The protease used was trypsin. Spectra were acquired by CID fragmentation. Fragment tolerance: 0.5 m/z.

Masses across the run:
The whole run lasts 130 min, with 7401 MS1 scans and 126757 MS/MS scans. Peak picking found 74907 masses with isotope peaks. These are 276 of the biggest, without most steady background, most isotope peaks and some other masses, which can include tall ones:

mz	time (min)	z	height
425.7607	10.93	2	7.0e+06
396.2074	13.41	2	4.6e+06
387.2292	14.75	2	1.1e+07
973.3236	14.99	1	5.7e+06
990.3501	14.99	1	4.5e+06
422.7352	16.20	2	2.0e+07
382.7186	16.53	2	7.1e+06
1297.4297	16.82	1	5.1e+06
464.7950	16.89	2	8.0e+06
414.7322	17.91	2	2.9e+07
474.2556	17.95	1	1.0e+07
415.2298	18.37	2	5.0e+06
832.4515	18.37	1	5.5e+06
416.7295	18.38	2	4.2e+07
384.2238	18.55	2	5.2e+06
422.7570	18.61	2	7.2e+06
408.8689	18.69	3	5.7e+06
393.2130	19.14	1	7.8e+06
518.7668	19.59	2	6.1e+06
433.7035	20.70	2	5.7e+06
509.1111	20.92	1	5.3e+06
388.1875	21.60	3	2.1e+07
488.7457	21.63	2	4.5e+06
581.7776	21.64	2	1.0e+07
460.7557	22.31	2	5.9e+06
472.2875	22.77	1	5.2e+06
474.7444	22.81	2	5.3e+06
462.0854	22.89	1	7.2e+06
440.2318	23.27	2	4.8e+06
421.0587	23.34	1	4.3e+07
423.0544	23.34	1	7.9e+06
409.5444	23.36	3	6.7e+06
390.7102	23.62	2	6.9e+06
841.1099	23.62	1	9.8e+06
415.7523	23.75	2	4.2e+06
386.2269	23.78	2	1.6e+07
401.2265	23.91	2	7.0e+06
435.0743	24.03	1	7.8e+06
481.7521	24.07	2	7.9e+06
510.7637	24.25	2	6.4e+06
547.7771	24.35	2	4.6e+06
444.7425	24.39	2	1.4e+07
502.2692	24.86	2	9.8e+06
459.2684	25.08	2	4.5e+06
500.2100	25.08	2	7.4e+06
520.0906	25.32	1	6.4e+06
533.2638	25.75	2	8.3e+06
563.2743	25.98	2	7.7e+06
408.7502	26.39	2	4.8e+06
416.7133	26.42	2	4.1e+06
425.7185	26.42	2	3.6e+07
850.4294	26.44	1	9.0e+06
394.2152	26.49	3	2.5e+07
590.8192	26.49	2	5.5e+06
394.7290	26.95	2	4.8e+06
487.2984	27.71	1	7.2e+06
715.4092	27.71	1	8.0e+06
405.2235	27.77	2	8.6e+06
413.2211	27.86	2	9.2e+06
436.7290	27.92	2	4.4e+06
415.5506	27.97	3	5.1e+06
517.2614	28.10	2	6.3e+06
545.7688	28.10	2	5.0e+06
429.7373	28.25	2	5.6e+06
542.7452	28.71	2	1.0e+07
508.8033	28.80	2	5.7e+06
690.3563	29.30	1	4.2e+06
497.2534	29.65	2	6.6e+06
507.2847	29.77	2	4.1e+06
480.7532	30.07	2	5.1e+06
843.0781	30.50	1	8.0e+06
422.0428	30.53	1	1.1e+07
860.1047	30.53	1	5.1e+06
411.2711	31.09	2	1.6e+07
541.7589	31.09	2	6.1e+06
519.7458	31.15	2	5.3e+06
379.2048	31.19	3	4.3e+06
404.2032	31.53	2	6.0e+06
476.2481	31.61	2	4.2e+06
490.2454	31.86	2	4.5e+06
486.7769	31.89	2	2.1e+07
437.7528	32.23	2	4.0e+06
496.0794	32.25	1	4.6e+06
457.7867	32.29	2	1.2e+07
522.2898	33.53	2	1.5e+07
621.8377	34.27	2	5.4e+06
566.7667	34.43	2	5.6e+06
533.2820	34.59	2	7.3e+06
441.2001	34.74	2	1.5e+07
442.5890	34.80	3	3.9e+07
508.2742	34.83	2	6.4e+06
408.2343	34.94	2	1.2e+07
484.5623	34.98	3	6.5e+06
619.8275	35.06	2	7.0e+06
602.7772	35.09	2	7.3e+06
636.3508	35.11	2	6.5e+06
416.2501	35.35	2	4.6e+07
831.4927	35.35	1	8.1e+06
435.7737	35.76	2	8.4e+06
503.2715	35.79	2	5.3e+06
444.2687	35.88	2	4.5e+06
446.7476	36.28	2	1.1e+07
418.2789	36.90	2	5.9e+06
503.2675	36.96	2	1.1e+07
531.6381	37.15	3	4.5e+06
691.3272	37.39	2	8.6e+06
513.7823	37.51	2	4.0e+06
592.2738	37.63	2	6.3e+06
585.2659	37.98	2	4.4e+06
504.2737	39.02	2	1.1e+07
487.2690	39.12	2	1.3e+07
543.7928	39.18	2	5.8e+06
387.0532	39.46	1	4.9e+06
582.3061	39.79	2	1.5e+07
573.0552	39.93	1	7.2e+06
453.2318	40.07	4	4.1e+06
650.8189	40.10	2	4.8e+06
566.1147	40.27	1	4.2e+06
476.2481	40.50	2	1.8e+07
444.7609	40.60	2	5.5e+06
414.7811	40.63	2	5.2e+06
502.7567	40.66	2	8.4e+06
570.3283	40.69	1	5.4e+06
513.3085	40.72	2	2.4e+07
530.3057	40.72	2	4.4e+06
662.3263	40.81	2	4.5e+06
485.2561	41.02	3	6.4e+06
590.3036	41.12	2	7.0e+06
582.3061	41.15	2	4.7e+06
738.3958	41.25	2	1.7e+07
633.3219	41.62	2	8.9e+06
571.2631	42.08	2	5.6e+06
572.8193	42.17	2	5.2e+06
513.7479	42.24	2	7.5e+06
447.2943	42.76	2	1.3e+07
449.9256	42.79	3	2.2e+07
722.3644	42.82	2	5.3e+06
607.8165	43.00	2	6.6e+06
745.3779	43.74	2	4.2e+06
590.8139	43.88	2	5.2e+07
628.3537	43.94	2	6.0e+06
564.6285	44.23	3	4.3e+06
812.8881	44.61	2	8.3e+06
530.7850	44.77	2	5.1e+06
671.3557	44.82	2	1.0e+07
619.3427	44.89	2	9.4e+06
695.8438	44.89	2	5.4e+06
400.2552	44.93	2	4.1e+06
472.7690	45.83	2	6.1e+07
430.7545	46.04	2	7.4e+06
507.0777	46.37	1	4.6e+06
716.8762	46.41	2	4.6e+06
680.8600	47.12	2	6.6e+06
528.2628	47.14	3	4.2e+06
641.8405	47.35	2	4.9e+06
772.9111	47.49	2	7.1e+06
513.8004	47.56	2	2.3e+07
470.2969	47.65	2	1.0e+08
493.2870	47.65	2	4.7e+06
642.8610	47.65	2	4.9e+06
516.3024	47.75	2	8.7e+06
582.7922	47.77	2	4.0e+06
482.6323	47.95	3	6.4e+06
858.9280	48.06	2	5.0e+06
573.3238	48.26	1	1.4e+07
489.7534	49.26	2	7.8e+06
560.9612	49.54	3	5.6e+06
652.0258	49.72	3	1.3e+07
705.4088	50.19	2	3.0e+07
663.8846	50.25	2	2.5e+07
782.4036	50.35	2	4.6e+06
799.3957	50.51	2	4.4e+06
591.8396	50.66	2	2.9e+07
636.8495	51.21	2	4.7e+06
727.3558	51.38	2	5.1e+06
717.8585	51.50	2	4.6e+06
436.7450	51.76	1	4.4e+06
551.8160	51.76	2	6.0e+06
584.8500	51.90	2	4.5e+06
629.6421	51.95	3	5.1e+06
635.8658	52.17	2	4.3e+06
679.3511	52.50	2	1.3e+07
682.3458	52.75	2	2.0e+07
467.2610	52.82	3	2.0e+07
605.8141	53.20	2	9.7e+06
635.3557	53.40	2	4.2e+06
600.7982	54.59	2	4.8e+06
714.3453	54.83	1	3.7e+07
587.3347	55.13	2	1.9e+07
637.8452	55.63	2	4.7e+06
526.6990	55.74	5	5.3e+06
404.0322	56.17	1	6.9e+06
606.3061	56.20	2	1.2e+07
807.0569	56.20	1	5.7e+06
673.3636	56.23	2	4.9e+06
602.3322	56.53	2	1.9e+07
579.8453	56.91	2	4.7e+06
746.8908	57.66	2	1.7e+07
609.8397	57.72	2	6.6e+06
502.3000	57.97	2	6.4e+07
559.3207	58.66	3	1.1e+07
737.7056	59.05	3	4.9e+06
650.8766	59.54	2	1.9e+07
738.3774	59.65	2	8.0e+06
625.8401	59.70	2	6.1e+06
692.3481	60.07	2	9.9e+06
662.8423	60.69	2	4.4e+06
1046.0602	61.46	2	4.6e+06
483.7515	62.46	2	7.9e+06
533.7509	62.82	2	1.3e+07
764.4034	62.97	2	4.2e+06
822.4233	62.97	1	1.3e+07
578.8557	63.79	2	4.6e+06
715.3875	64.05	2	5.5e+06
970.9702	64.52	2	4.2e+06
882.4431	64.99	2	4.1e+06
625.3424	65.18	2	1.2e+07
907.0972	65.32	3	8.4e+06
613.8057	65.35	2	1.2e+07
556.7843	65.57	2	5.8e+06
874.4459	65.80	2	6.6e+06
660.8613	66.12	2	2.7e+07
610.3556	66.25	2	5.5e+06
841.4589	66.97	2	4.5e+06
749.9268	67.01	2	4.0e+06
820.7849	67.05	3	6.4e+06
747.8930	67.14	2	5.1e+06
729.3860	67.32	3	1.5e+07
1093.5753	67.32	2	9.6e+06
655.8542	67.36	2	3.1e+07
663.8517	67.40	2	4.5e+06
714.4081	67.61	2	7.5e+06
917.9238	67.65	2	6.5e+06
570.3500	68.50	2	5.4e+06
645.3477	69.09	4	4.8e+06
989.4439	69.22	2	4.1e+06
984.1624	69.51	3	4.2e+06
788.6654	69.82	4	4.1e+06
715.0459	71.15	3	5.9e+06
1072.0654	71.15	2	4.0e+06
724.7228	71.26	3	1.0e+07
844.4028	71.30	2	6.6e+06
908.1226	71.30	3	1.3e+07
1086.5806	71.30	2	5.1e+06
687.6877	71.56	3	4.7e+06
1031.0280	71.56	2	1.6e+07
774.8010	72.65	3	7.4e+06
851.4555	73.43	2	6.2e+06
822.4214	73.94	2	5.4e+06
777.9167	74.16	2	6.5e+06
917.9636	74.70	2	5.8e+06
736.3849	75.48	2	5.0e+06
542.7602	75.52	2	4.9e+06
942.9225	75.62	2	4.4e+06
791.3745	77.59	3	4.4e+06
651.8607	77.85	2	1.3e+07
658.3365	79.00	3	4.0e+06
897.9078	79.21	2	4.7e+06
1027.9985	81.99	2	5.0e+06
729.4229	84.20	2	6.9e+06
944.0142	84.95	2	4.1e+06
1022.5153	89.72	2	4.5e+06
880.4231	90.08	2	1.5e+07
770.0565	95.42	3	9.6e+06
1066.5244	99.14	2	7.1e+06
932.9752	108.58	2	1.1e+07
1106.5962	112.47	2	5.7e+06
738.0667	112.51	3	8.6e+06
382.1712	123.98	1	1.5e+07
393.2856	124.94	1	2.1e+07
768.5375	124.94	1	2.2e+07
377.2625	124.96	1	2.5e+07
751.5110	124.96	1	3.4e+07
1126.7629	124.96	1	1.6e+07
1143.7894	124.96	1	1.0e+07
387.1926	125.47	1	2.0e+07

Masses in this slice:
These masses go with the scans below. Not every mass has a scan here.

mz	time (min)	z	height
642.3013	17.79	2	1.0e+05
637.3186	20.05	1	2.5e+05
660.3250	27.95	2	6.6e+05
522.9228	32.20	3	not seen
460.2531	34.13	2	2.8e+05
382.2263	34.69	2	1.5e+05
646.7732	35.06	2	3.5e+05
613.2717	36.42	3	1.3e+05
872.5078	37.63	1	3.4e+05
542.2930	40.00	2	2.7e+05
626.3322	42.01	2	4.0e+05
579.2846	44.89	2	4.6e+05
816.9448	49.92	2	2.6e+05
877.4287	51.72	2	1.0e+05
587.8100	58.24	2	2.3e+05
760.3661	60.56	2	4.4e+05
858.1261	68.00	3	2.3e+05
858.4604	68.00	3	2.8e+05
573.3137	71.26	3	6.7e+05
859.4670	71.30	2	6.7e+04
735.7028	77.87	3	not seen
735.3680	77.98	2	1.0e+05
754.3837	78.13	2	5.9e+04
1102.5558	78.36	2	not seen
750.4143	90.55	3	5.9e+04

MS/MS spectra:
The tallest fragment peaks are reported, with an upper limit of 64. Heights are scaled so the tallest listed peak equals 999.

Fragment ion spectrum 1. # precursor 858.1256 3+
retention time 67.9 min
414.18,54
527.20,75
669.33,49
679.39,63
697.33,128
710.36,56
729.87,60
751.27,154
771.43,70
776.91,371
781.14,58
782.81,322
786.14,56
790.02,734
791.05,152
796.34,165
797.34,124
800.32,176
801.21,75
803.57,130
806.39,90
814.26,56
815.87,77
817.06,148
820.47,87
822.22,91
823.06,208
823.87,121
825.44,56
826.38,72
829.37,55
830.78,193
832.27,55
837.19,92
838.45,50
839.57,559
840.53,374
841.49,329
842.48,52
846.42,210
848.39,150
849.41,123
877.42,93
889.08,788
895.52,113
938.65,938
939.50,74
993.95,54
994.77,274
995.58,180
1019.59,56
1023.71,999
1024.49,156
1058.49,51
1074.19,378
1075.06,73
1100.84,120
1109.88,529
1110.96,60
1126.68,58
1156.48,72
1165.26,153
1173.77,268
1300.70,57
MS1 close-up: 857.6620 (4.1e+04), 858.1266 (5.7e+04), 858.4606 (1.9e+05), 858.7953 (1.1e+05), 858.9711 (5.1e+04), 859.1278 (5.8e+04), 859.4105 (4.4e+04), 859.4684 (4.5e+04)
Fragment annotation: 877.42 [y(7)]; 790.02 [y(15)++]; 839.57 [y(16)++]; 889.08 [y(17)++]; 938.65 [y(18)++]; 1023.71 [y(20)++]; 1074.19 [y(21)++]; 1109.88 [y(22)++]; 1173.77 [y(23)++]; 782.81 [y(23)+++]; 820.47 [y(24)+++]; 697.33 [b(7)]; 796.34 [b(8)]; 895.52 [b(9)]; 994.77 [b(10)]; 848.39 [b(18)++]; 1058.49 [y(9)-H2O]; 679.39 [b(7)-H2O]; 995.58 [b(10) M+1]
Hits:
1. LLQATGIVVVPGSGFGQAPGTYHFR	0.90

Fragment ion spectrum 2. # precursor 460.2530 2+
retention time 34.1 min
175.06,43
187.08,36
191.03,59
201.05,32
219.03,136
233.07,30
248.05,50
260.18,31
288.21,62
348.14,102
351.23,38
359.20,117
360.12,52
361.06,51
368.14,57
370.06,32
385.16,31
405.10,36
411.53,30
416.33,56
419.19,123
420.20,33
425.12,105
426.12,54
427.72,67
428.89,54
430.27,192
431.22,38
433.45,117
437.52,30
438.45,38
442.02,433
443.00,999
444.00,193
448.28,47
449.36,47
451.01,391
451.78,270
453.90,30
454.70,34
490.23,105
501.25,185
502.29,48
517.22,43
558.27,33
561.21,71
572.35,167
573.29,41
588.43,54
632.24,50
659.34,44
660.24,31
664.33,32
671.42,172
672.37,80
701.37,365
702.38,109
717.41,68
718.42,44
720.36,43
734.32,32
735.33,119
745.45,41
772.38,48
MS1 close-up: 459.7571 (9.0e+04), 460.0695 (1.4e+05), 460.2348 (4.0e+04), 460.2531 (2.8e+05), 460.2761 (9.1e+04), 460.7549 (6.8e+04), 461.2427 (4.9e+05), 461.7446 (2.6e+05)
Fragment annotation: 175.06 [y(1)]; 288.21 [y(2)]; 359.20 [y(3)]; 430.27 [y(4)]; 501.25 [y(5)]; 572.35 [y(6)]; 701.37 [y(7)]; 772.38 [y(8)]; 219.03 [b(2)]; 348.14 [b(3)]; 419.19 [b(4)]; 490.23 [b(5)]; 561.21 [b(6)]; 632.24 [b(7)]; 745.45 [b(8)]; 201.05 [b(2)-H2O]; 191.03 [a(2)]; 717.41 [a(8)]; 451.01 [parent-H2O++]; 420.20 [b(4) M+1]; 431.22 [y(4) M+1]; 502.29 [y(5) M+1]; 573.29 [y(6) M+1]; 702.38 [y(7) M+1]
Hits:
1. FAEAAAALR	0.99

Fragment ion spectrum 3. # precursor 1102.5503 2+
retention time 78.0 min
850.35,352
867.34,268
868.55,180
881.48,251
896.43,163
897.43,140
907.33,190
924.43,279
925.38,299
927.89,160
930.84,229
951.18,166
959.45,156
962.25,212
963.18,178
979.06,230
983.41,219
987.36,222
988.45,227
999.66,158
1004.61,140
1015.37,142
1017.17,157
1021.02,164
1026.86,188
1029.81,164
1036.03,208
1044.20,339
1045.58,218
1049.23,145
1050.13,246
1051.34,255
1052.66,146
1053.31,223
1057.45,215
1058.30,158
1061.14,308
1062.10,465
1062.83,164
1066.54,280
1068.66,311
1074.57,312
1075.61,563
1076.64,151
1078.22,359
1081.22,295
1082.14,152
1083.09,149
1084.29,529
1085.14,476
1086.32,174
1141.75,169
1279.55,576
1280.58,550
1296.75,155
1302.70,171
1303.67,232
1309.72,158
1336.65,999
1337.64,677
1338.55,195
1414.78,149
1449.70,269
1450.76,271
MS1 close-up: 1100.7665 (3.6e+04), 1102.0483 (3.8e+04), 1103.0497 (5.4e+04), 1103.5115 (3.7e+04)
Fragment annotation: 896.43 [y(8)]; 983.41 [y(9)]; 1279.55 [y(12)]; 1336.65 [y(13)]; 1449.70 [y(14)]; 867.34 [b(7)]; 924.43 [b(8)]; 850.35 [b(7)-NH3]; 907.33 [b(8)-NH3]; 1280.58 [y(12) M+1]; 1337.64 [y(13) M+1]; 1450.76 [y(14) M+1]
Hits:
1. YFNVMVLGPAQSPYEGGVFK selected as M+1	0.45

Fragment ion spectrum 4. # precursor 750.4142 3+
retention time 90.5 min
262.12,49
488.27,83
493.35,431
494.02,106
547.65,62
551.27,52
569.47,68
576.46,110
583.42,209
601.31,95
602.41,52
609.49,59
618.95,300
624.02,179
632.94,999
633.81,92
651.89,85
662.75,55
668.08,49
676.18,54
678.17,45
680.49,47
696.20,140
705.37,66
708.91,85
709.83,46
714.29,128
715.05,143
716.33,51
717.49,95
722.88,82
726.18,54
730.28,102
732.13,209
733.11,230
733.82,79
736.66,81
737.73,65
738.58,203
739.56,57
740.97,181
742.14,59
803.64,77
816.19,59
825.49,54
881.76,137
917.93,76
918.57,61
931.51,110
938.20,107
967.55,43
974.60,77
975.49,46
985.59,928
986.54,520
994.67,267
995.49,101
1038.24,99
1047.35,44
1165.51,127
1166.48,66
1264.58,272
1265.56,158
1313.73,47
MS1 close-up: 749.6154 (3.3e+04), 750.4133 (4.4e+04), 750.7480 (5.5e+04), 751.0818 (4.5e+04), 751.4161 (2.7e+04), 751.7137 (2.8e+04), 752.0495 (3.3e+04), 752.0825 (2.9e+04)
Fragment annotation: 262.12 [y(2)]; 488.27 [y(4)]; 601.31 [y(5)]; 985.59 [y(9)]; 493.35 [y(9)++]; 917.93 [y(17)++]; 974.60 [y(18)++]; 730.28 [b(6)]; 547.65 [b(9)++]; 1165.51 [b(10)]; 583.42 [b(10)++]; 1264.58 [b(11)]; 632.94 [b(11)++]; 881.76 [b(16)++]; 938.20 [b(17)++]; 994.67 [b(18)++]; 1038.24 [b(19)++]; 967.55 [y(9)-H2O]; 569.47 [y(11)-H2O++]; 986.54 [y(9) M+1]; 1166.48 [b(10) M+1]; 1265.56 [b(11) M+1]
Hits:
1. DWLDLSLNHAVPSSLLILSR	0.99

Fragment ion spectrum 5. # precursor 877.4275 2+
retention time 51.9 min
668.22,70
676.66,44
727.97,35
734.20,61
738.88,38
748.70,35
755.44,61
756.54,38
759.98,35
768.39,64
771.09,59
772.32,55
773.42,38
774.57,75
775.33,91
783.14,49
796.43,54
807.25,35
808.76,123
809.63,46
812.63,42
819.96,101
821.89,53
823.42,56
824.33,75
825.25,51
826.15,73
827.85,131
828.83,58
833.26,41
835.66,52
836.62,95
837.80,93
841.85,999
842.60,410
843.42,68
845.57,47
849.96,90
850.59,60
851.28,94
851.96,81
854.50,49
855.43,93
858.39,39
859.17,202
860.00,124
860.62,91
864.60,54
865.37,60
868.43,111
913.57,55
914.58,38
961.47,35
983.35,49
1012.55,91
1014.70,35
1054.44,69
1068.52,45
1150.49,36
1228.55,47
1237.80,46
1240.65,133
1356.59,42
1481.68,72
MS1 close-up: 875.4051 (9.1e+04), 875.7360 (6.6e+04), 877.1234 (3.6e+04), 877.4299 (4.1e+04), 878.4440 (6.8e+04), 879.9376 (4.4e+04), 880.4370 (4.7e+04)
Fragment annotation: 668.22 [y(5)]; 755.44 [y(6)]; 1228.55 [y(11)]; 1356.59 [y(13)]; 824.33 [b(9)-NH3]; 868.43 [parent-H2O++]; 756.54 [y(6) M+1]; 825.25 [b(9)-NH3 M+1]
Hits:
1. TPAQGAEDASASPWPLR	0.90

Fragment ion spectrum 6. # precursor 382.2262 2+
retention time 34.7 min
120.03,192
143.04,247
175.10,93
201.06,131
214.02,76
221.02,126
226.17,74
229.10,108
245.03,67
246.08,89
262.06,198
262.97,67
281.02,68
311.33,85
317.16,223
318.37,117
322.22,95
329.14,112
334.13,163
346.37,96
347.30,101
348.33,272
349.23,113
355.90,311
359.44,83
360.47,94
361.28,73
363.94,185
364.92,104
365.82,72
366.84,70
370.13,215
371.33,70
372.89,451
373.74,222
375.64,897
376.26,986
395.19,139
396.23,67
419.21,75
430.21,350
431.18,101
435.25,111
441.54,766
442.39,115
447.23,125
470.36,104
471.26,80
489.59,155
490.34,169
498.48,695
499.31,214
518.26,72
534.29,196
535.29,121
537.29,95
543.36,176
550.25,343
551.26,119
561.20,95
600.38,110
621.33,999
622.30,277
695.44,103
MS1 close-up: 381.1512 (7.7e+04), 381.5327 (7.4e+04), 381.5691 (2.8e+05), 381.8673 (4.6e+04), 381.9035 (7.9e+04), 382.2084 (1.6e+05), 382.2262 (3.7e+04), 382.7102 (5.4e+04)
Fragment annotation: 175.10 [y(1)]; 246.08 [y(2)]; 317.16 [y(3)]; 430.21 [y(4)]; 543.36 [y(5)]; 600.38 [y(6)]; 221.02 [b(2)]; 334.13 [b(3)]; 447.23 [b(4)]; 518.26 [b(5)]; 229.10 [y(2)-NH3]; 419.21 [a(4)]; 372.89 [parent-H2O++]; 431.18 [y(4) M+1]
Hits:
1. YGLLAAR	0.90

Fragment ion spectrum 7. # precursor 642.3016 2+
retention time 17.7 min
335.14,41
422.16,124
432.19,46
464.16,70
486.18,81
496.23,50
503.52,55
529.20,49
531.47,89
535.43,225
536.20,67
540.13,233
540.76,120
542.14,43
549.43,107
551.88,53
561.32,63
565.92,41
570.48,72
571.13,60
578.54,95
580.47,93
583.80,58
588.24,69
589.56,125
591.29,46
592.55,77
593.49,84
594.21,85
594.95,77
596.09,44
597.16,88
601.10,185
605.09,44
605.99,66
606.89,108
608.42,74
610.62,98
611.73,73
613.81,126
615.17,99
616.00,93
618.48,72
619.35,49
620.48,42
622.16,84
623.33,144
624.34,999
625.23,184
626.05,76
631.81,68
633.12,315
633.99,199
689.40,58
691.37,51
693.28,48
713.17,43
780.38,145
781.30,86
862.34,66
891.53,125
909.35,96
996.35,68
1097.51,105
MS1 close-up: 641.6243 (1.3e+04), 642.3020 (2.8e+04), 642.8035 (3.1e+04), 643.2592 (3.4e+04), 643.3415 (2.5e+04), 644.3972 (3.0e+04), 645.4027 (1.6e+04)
Fragment annotation: 335.14 [y(3)]; 422.16 [y(4)]; 578.54 [y(6)]; 693.28 [y(7)]; 780.38 [y(8)]; 909.35 [y(9)]; 996.35 [y(10)]; 1097.51 [y(11)]; 549.43 [y(11)++]; 591.29 [b(6)]; 862.34 [b(9)]; 561.32 [y(6)-NH3]; 486.18 [b(5)-H2O]; 633.12 [parent-H2O++]; 781.30 [y(8) M+1]
Hits:
1. VSTSESDGVSTSK	0.99

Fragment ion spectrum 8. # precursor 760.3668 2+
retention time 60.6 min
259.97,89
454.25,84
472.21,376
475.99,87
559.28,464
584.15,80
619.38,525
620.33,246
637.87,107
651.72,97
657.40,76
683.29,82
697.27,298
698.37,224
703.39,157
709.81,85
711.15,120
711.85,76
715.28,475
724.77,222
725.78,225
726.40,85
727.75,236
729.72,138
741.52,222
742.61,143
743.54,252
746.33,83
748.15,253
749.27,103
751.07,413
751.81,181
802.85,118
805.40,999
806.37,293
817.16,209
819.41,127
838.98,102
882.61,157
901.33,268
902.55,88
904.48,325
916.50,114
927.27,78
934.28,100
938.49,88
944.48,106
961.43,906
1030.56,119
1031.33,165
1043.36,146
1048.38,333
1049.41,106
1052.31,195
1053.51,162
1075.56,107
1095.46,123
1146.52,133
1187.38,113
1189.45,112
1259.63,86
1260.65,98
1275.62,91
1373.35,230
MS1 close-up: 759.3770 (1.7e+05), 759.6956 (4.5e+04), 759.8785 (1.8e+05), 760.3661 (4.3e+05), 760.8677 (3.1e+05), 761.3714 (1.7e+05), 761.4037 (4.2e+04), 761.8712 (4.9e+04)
Fragment annotation: 259.97 [y(2)]; 472.21 [y(4)]; 619.38 [y(5)]; 748.15 [y(6)]; 805.40 [y(7)]; 904.48 [y(8)]; 961.43 [y(9)]; 1189.45 [y(11)]; 559.28 [b(5)]; 715.28 [b(7)]; 901.33 [b(9)]; 1048.38 [b(10)]; 1260.65 [b(12)]; 454.25 [y(4)-H2O]; 944.48 [y(9)-NH3]; 697.27 [b(7)-H2O]; 1031.33 [b(10)-NH3]; 751.07 [parent-H2O++]; 620.33 [y(5) M+1]; 749.27 [y(6) M+1]; 806.37 [y(7) M+1]; 1049.41 [b(10) M+1]
Hits:
1. SNEDLGVGEFPDLK	0.99

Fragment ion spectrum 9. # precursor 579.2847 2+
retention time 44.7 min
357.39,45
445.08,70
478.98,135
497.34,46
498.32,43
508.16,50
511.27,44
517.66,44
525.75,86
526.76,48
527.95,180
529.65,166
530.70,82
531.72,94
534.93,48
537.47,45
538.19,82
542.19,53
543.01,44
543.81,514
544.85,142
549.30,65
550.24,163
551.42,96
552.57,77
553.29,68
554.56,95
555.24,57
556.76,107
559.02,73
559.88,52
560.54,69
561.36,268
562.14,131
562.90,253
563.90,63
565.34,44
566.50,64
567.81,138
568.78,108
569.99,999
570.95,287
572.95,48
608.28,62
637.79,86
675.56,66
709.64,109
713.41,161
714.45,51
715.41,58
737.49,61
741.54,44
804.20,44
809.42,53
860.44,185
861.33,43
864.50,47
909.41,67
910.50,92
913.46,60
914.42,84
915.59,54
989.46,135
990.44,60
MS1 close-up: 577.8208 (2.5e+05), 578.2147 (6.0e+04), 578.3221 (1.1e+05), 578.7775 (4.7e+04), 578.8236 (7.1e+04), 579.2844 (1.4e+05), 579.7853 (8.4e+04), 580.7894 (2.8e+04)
Fragment annotation: 550.24 [y(4)]; 713.41 [y(5)]; 860.44 [y(6)]; 989.46 [y(7)]; 543.81 [y(8)++]; 445.08 [b(4)]; 608.28 [b(5)]; 569.99 [parent-H2O++]; 714.45 [y(5) M+1]; 861.33 [y(6) M+1]; 990.44 [y(7) M+1]
Hits:
1. APEFYFQQK	0.99

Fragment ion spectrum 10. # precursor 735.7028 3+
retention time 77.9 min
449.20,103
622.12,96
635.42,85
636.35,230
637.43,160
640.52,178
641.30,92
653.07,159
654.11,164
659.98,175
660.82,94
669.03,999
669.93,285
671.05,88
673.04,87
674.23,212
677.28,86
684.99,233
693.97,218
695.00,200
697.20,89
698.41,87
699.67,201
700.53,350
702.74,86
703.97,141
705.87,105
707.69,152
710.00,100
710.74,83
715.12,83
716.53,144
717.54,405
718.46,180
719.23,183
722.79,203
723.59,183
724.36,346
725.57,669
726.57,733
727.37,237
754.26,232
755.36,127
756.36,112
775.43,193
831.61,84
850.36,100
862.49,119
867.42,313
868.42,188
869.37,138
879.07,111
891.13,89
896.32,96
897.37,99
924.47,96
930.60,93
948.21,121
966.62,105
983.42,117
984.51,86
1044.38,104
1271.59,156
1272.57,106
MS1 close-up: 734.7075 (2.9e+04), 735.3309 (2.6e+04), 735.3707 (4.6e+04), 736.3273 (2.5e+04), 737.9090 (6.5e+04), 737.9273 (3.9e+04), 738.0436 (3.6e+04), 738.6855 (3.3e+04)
Fragment annotation: 636.35 [y(6)]; 896.32 [y(8)]; 983.42 [y(9)]; 640.52 [y(12)++]; 669.03 [y(13)++]; 725.57 [y(14)++]; 754.26 [b(6)]; 867.42 [b(7)]; 924.47 [b(8)]; 702.74 [b(13)++]; 850.36 [b(7)-NH3]; 755.36 [b(6) M+1]; 868.42 [b(7) M+1]; 984.51 [y(9) M+1]
Hits:
1. YFNVMVLGPAQSPYEGGVFK selected as M+2	0.90

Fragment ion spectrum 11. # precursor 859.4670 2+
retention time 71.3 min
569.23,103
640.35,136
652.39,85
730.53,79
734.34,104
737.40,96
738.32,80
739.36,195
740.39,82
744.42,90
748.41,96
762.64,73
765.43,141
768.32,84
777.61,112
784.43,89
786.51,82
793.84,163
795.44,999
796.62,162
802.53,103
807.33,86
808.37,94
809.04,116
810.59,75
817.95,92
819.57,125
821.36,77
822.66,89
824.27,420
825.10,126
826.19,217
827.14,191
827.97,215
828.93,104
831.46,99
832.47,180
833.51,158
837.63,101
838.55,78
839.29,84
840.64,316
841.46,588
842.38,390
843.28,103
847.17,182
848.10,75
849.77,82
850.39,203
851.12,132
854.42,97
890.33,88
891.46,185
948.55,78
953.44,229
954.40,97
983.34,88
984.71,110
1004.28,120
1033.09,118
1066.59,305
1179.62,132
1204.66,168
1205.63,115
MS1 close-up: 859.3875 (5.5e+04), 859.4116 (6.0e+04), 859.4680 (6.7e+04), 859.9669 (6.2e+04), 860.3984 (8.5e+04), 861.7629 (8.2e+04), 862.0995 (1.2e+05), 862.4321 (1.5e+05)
Fragment annotation: 569.23 [y(5)]; 640.35 [y(6)]; 739.36 [y(7)]; 854.42 [y(8)]; 953.44 [y(9)]; 1066.59 [y(10)]; 1179.62 [y(11)]; 652.39 [b(5)]; 765.43 [b(6)]; 737.40 [a(6)]; 850.39 [parent-H2O++]; 740.39 [y(7) M+1]; 954.40 [y(9) M+1]
Hits:
1. YFEVILVDVAHSAVR	0.90

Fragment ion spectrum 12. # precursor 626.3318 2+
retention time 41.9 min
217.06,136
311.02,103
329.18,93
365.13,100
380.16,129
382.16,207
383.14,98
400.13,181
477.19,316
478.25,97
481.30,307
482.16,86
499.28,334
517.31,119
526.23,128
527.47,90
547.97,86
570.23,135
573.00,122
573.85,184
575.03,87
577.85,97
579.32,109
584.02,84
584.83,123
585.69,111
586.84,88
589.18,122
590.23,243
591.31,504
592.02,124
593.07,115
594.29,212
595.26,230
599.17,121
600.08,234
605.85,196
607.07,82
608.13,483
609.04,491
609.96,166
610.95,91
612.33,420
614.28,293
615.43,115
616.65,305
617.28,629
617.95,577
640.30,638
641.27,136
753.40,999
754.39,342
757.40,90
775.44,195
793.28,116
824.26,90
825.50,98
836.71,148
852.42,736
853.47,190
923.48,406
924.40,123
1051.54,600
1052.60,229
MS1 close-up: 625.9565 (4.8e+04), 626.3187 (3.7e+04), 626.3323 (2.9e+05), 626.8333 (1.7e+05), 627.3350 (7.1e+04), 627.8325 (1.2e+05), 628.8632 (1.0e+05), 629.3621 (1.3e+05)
Fragment annotation: 477.19 [y(4)]; 640.30 [y(5)]; 753.40 [y(6)]; 852.42 [y(7)]; 923.48 [y(8)]; 1051.54 [y(10)]; 526.23 [y(10)++]; 329.18 [b(4)]; 400.13 [b(5)]; 499.28 [b(6)]; 612.33 [b(7)]; 775.44 [b(8)]; 382.16 [b(5)-H2O]; 481.30 [b(6)-H2O]; 594.29 [b(7)-H2O]; 757.40 [b(8)-H2O]; 617.28 [parent-H2O++]; 478.25 [y(4) M+1]; 482.16 [b(6)-H2O M+1]; 641.27 [y(5) M+1]; 754.39 [y(6) M+1]; 853.47 [y(7) M+1]; 924.40 [y(8) M+1]; 1052.60 [y(10) M+1]
Hits:
1. SLGAAVIYNTDK	0.99

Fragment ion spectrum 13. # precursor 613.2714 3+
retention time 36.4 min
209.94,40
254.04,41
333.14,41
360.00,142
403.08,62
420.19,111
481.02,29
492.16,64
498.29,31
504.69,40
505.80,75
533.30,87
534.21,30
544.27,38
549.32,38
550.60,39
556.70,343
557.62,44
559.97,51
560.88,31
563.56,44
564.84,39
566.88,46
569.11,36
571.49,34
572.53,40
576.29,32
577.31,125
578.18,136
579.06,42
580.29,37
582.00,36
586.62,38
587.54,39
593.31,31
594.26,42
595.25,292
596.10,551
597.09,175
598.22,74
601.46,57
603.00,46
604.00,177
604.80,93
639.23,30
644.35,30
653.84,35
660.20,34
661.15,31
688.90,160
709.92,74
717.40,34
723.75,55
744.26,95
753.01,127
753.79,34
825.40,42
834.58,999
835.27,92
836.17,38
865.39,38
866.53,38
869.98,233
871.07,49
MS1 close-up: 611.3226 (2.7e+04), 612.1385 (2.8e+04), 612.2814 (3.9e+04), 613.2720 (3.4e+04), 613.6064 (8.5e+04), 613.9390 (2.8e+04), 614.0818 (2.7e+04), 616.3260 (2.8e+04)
Fragment annotation: 333.14 [y(3)]; 420.19 [y(4)]; 533.30 [y(5)]; 566.88 [y(10)++]; 688.90 [y(12)++]; 753.01 [y(13)++]; 834.58 [y(14)++]; 556.70 [y(14)+++]; 869.98 [y(15)++]; 577.31 [b(5)]; 835.27 [b(7)]; 534.21 [y(5) M+1]; 836.17 [b(7) M+1]
Hits:
1. VAYQDEEHDSMLSGTR	0.99

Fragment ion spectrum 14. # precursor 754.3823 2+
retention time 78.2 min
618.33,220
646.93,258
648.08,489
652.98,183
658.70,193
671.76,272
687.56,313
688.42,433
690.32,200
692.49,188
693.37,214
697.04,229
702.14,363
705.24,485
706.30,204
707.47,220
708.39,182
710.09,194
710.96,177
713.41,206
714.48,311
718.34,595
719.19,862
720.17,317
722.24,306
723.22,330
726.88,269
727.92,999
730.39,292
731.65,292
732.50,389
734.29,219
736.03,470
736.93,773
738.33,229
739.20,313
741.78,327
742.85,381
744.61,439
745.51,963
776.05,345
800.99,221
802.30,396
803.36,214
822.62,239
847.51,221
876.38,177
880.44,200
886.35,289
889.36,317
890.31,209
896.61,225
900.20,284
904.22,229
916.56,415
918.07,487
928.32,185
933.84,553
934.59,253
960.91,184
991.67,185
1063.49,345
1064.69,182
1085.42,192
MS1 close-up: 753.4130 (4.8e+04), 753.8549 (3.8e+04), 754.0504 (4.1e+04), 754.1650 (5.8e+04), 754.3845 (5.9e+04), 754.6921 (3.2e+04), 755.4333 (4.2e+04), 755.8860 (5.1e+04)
Fragment annotation: 705.24 [y(7)]; 745.51 [parent-H2O++]; 706.30 [y(7) M+1]
Hits:
1. MAGVSAGTGAMGSLLGK	0.20
2. PKFAMDLSGKGNDK	0.05
The fragments do not clearly separate these candidates.

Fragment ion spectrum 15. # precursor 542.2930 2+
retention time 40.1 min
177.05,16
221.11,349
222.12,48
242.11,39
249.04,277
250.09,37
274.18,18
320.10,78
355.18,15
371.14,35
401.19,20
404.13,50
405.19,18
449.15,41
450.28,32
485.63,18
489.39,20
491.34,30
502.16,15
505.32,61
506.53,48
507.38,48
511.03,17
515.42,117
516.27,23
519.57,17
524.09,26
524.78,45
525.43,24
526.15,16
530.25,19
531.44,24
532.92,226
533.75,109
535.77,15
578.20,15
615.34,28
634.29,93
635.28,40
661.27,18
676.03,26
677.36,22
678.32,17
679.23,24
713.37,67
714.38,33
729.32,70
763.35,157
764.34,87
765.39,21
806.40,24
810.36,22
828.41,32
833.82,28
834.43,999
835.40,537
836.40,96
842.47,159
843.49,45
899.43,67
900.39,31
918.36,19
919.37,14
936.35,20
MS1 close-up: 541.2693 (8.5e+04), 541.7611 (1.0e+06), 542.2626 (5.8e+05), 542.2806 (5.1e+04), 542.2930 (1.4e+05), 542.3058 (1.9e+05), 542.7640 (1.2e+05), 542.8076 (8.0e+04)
Fragment annotation: 713.37 [y(6)]; 828.41 [y(7)]; 899.43 [y(8)]; 677.36 [b(7)-H2O]; 714.38 [y(6) M+1]; 900.39 [y(8) M+1]
Hits:
1. ALADPNLDVR	0.90

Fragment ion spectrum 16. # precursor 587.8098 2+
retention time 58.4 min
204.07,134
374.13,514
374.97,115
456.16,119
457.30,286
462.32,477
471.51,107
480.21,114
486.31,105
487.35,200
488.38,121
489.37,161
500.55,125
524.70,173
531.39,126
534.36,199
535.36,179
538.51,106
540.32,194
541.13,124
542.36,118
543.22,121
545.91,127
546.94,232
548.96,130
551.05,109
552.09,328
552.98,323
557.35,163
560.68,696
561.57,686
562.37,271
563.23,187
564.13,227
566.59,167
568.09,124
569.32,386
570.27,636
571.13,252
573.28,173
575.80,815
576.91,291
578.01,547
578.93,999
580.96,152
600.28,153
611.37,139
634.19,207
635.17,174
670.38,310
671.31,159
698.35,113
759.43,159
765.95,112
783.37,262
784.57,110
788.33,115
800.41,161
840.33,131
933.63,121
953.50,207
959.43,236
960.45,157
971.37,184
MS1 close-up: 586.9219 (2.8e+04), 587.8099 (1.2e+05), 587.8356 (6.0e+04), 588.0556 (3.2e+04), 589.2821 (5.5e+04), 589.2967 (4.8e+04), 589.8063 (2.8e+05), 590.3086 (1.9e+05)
Fragment annotation: 204.07 [y(2)]; 374.13 [y(4)]; 487.35 [y(5)]; 600.28 [y(6)]; 800.41 [y(8)]; 971.37 [b(9)]; 486.31 [b(4)-H2O]; 670.38 [b(6)-H2O]; 840.33 [b(8)-H2O]; 953.50 [b(9)-H2O]; 783.37 [b(7)-H2O or y(8)-NH3]; 578.93 [parent-H2O++]
Hits:
1. ENMEALIGIGK	0.99

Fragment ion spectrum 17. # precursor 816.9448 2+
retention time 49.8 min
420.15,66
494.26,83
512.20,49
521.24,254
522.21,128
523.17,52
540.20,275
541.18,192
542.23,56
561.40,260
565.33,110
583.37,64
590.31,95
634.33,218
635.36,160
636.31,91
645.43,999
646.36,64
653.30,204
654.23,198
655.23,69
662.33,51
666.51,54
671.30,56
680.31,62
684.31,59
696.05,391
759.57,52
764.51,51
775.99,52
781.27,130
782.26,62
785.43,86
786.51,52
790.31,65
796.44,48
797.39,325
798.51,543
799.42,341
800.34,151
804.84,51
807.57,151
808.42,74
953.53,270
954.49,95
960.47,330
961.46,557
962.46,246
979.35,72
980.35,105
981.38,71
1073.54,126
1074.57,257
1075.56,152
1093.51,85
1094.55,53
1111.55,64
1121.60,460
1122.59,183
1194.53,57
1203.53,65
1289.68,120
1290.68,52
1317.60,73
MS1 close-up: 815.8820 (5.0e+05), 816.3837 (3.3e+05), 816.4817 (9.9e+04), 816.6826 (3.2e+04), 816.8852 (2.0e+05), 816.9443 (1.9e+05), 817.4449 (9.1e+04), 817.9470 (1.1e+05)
Fragment annotation: 785.43 [y(7)]; 953.53 [y(9)]; 1121.60 [y(11)]; 561.40 [y(11)++]; 1289.68 [y(13)]; 645.43 [y(13)++]; 696.05 [y(14)++]; 512.20 [b(5)]; 680.31 [b(7)]; 1074.57 [b(11)]; 671.30 [y(6)-NH3]; 494.26 [b(5)-H2O]; 662.33 [b(7)-H2O]; 759.57 [b(8)-H2O]; 786.51 [y(7) M+1]; 954.49 [y(9) M+1]; 1075.56 [b(11) M+1]; 1122.59 [y(11) M+1]; 1290.68 [y(13) M+1]
Hits:
1. EITPAPAPAPEVVDVK	0.90

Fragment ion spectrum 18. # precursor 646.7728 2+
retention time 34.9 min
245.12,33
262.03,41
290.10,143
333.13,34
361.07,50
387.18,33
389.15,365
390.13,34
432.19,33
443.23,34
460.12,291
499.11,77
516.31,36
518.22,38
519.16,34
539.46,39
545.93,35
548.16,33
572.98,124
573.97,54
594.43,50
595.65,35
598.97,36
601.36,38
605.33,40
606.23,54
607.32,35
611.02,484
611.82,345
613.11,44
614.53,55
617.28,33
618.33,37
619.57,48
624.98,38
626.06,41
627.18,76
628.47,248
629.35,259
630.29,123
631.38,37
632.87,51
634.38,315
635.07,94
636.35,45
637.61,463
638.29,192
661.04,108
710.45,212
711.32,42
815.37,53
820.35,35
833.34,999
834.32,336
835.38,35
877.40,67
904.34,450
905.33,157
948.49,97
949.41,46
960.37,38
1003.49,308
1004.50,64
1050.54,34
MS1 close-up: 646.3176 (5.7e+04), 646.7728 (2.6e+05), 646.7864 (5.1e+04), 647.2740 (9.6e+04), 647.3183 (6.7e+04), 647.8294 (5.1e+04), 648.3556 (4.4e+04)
Fragment annotation: 333.13 [y(2)]; 833.34 [y(7)]; 904.34 [y(8)]; 1003.49 [y(9)]; 290.10 [b(2)]; 389.15 [b(3)]; 460.12 [b(4)]; 960.37 [b(9)]; 815.37 [y(7)-H2O]; 262.03 [a(2)]; 361.07 [a(3)]; 432.19 [a(4)]; 637.61 [parent-H2O++]; 390.13 [b(3) M+1]; 834.32 [y(7) M+1]; 905.33 [y(8) M+1]; 1004.50 [y(9) M+1]
Hits:
1. C[+57.0215]EVAPGC[+57.0215]GEWK	0.99

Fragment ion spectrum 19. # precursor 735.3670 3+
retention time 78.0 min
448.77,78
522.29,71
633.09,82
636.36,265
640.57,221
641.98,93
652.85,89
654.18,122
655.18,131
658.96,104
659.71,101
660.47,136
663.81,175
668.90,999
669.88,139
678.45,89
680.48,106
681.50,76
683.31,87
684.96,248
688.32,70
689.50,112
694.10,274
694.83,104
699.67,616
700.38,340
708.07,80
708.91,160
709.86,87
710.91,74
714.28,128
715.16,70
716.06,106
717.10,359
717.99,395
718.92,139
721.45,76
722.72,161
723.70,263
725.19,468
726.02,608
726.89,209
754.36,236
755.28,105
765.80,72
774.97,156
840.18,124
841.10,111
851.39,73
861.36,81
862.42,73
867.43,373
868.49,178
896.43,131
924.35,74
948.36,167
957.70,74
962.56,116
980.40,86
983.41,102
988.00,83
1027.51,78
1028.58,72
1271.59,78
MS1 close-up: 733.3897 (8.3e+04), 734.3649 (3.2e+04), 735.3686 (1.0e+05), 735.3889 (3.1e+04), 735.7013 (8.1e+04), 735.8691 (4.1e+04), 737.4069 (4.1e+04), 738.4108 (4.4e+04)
Fragment annotation: 636.36 [y(6)]; 896.43 [y(8)]; 448.77 [y(8)++]; 983.41 [y(9)]; 640.57 [y(12)++]; 668.90 [y(13)++]; 725.19 [y(14)++]; 774.97 [y(15)++]; 655.18 [b(5)]; 754.36 [b(6)]; 867.43 [b(7)]; 924.35 [b(8)]; 654.18 [b(12)++]; 765.80 [y(15)-H2O++]; 755.28 [b(6) M+1]; 868.49 [b(7) M+1]
Hits:
1. YFNVMVLGPAQSPYEGGVFK selected as M+1	0.90

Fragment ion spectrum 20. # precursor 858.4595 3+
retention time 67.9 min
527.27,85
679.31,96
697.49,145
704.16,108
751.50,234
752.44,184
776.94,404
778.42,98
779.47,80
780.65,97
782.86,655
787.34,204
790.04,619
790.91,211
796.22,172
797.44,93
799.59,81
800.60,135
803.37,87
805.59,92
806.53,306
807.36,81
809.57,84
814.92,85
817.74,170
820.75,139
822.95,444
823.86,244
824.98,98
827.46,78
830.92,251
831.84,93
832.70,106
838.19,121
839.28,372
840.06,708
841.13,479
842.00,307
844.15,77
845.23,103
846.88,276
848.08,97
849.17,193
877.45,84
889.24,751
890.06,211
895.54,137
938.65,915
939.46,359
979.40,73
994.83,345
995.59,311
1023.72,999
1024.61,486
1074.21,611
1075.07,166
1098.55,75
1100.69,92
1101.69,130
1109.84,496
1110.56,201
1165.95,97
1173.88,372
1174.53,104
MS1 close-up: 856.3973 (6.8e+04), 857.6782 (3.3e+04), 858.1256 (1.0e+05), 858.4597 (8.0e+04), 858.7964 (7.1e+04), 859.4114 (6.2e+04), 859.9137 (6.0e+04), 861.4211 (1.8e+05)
Fragment annotation: 877.45 [y(7)]; 790.04 [y(15)++]; 839.28 [y(16)++]; 889.24 [y(17)++]; 938.65 [y(18)++]; 1023.72 [y(20)++]; 1074.21 [y(21)++]; 1109.84 [y(22)++]; 1173.88 [y(23)++]; 782.86 [y(23)+++]; 527.27 [b(5)]; 697.49 [b(7)]; 895.54 [b(9)]; 778.42 [b(8)-H2O]; 994.83 [y(19)++ or b(10)]
Hits:
1. LLQATGIVVVPGSGFGQAPGTYHFR selected as M+1	0.90

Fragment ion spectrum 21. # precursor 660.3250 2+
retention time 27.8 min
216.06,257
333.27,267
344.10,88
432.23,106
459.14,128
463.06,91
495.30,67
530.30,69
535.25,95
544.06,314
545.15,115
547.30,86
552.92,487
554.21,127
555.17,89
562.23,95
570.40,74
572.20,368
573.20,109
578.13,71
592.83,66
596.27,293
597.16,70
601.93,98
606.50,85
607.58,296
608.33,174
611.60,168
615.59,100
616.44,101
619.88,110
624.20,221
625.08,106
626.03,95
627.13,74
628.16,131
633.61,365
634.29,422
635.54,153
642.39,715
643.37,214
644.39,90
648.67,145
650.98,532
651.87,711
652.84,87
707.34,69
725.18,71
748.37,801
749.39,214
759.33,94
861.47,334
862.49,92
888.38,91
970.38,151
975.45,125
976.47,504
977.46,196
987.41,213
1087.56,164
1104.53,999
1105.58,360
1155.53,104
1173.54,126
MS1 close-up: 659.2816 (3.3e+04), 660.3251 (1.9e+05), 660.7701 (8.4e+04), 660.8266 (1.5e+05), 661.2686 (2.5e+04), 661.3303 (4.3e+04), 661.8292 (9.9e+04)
Fragment annotation: 333.27 [y(3)]; 432.23 [y(4)]; 547.30 [y(5)]; 634.29 [y(6)]; 748.37 [y(7)]; 861.47 [y(8)]; 976.47 [y(9)]; 1104.53 [y(10)]; 552.92 [y(10)++]; 216.06 [b(2)]; 344.10 [b(3)]; 459.14 [b(4)]; 572.20 [b(5)]; 888.38 [b(8)]; 987.41 [b(9)]; 1173.54 [b(11)]; 530.30 [y(5)-NH3]; 554.21 [b(5)-H2O]; 970.38 [b(9)-NH3]; 1155.53 [b(11)-H2O]; 650.98 [parent-H2O++]; 573.20 [b(5) M+1]; 749.39 [y(7) M+1]; 862.49 [y(8) M+1]; 977.46 [y(9) M+1]; 1105.58 [y(10) M+1]
Hits:
1. SQQDINSDVSVK	0.99

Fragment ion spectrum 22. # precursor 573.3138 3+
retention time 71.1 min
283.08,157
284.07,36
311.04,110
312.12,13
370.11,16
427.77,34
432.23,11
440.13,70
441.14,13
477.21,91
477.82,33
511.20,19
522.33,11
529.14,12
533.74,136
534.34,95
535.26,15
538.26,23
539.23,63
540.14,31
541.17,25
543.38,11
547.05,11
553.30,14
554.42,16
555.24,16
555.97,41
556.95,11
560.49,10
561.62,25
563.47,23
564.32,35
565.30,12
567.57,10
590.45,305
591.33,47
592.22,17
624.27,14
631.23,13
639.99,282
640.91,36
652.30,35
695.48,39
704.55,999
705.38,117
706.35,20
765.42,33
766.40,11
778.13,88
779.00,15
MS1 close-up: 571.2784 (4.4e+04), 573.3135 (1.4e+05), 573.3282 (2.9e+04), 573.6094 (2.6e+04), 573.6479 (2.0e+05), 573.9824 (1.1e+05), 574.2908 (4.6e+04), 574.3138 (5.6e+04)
Fragment annotation: 427.77 [y(8)++]; 477.21 [y(9)++]; 533.74 [y(10)++]; 590.45 [y(11)++]; 639.99 [y(12)++]; 704.55 [y(13)++]; 778.13 [y(14)++]; 311.04 [b(2)]; 440.13 [b(3)]; 539.23 [b(4)]; 652.30 [b(5)]; 765.42 [b(6)]; 283.08 [a(2)]; 441.14 [b(3) M+1]; 766.40 [b(6) M+1]
Hits:
1. YFEVILVDVAHSAVR	0.99

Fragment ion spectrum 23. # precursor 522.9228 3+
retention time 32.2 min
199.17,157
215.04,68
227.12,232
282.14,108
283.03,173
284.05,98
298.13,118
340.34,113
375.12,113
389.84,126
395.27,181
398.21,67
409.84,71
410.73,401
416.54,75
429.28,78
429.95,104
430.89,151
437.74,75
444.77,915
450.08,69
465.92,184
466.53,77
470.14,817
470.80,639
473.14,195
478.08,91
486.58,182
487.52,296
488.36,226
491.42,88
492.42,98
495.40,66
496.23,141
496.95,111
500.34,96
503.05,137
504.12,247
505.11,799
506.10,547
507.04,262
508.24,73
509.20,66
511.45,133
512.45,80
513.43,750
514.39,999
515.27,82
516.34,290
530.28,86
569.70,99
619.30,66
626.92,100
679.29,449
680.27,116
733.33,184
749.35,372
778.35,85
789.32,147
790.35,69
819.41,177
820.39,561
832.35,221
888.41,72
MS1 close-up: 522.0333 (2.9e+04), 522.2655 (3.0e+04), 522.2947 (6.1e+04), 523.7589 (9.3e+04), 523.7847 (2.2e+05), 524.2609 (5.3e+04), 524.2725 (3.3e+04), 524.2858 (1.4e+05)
Fragment annotation: 429.28 [y(4)]; 215.04 [y(4)++]; 516.34 [y(5)]; 679.29 [y(6)]; 340.34 [y(6)++]; 778.35 [y(7)]; 389.84 [y(7)++]; 789.32 [b(7)]; 395.27 [b(7)++]; 888.41 [b(8)]; 444.77 [b(8)++]; 569.70 [b(10)++]; 626.92 [b(11)++]; 398.21 [a(4)]; 680.27 [y(6) M+1]; 790.35 [b(7) M+1]
Hits:
1. RPGDYAEVYSNPAK	0.65

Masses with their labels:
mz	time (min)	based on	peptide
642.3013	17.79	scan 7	VSTSESDGVSTSK
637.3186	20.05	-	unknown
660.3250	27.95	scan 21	SQQDINSDVSVK
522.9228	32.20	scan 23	RPGDYAEVYSNPAK (uncertain)
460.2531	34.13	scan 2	FAEAAAALR
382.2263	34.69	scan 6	YGLLAAR
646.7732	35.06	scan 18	C[+57.0215]EVAPGC[+57.0215]GEWK
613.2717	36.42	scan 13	VAYQDEEHDSMLSGTR
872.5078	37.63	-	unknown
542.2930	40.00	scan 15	ALADPNLDVR
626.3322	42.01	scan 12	SLGAAVIYNTDK
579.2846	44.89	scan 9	APEFYFQQK
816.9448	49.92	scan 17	EITPAPAPAPEVVDVK
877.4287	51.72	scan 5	TPAQGAEDASASPWPLR
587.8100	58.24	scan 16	ENMEALIGIGK
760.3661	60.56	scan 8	SNEDLGVGEFPDLK
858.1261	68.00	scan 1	LLQATGIVVVPGSGFGQAPGTYHFR
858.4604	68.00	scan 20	LLQATGIVVVPGSGFGQAPGTYHFR selected as M+1
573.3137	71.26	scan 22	YFEVILVDVAHSAVR
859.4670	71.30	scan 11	YFEVILVDVAHSAVR
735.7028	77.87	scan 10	YFNVMVLGPAQSPYEGGVFK selected as M+2
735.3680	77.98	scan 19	YFNVMVLGPAQSPYEGGVFK selected as M+1
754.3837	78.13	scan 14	MAGVSAGTGAMGSLLGK (only a guess)
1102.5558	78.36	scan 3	YFNVMVLGPAQSPYEGGVFK selected as M+1 (only a guess)
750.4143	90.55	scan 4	DWLDLSLNHAVPSSLLILSR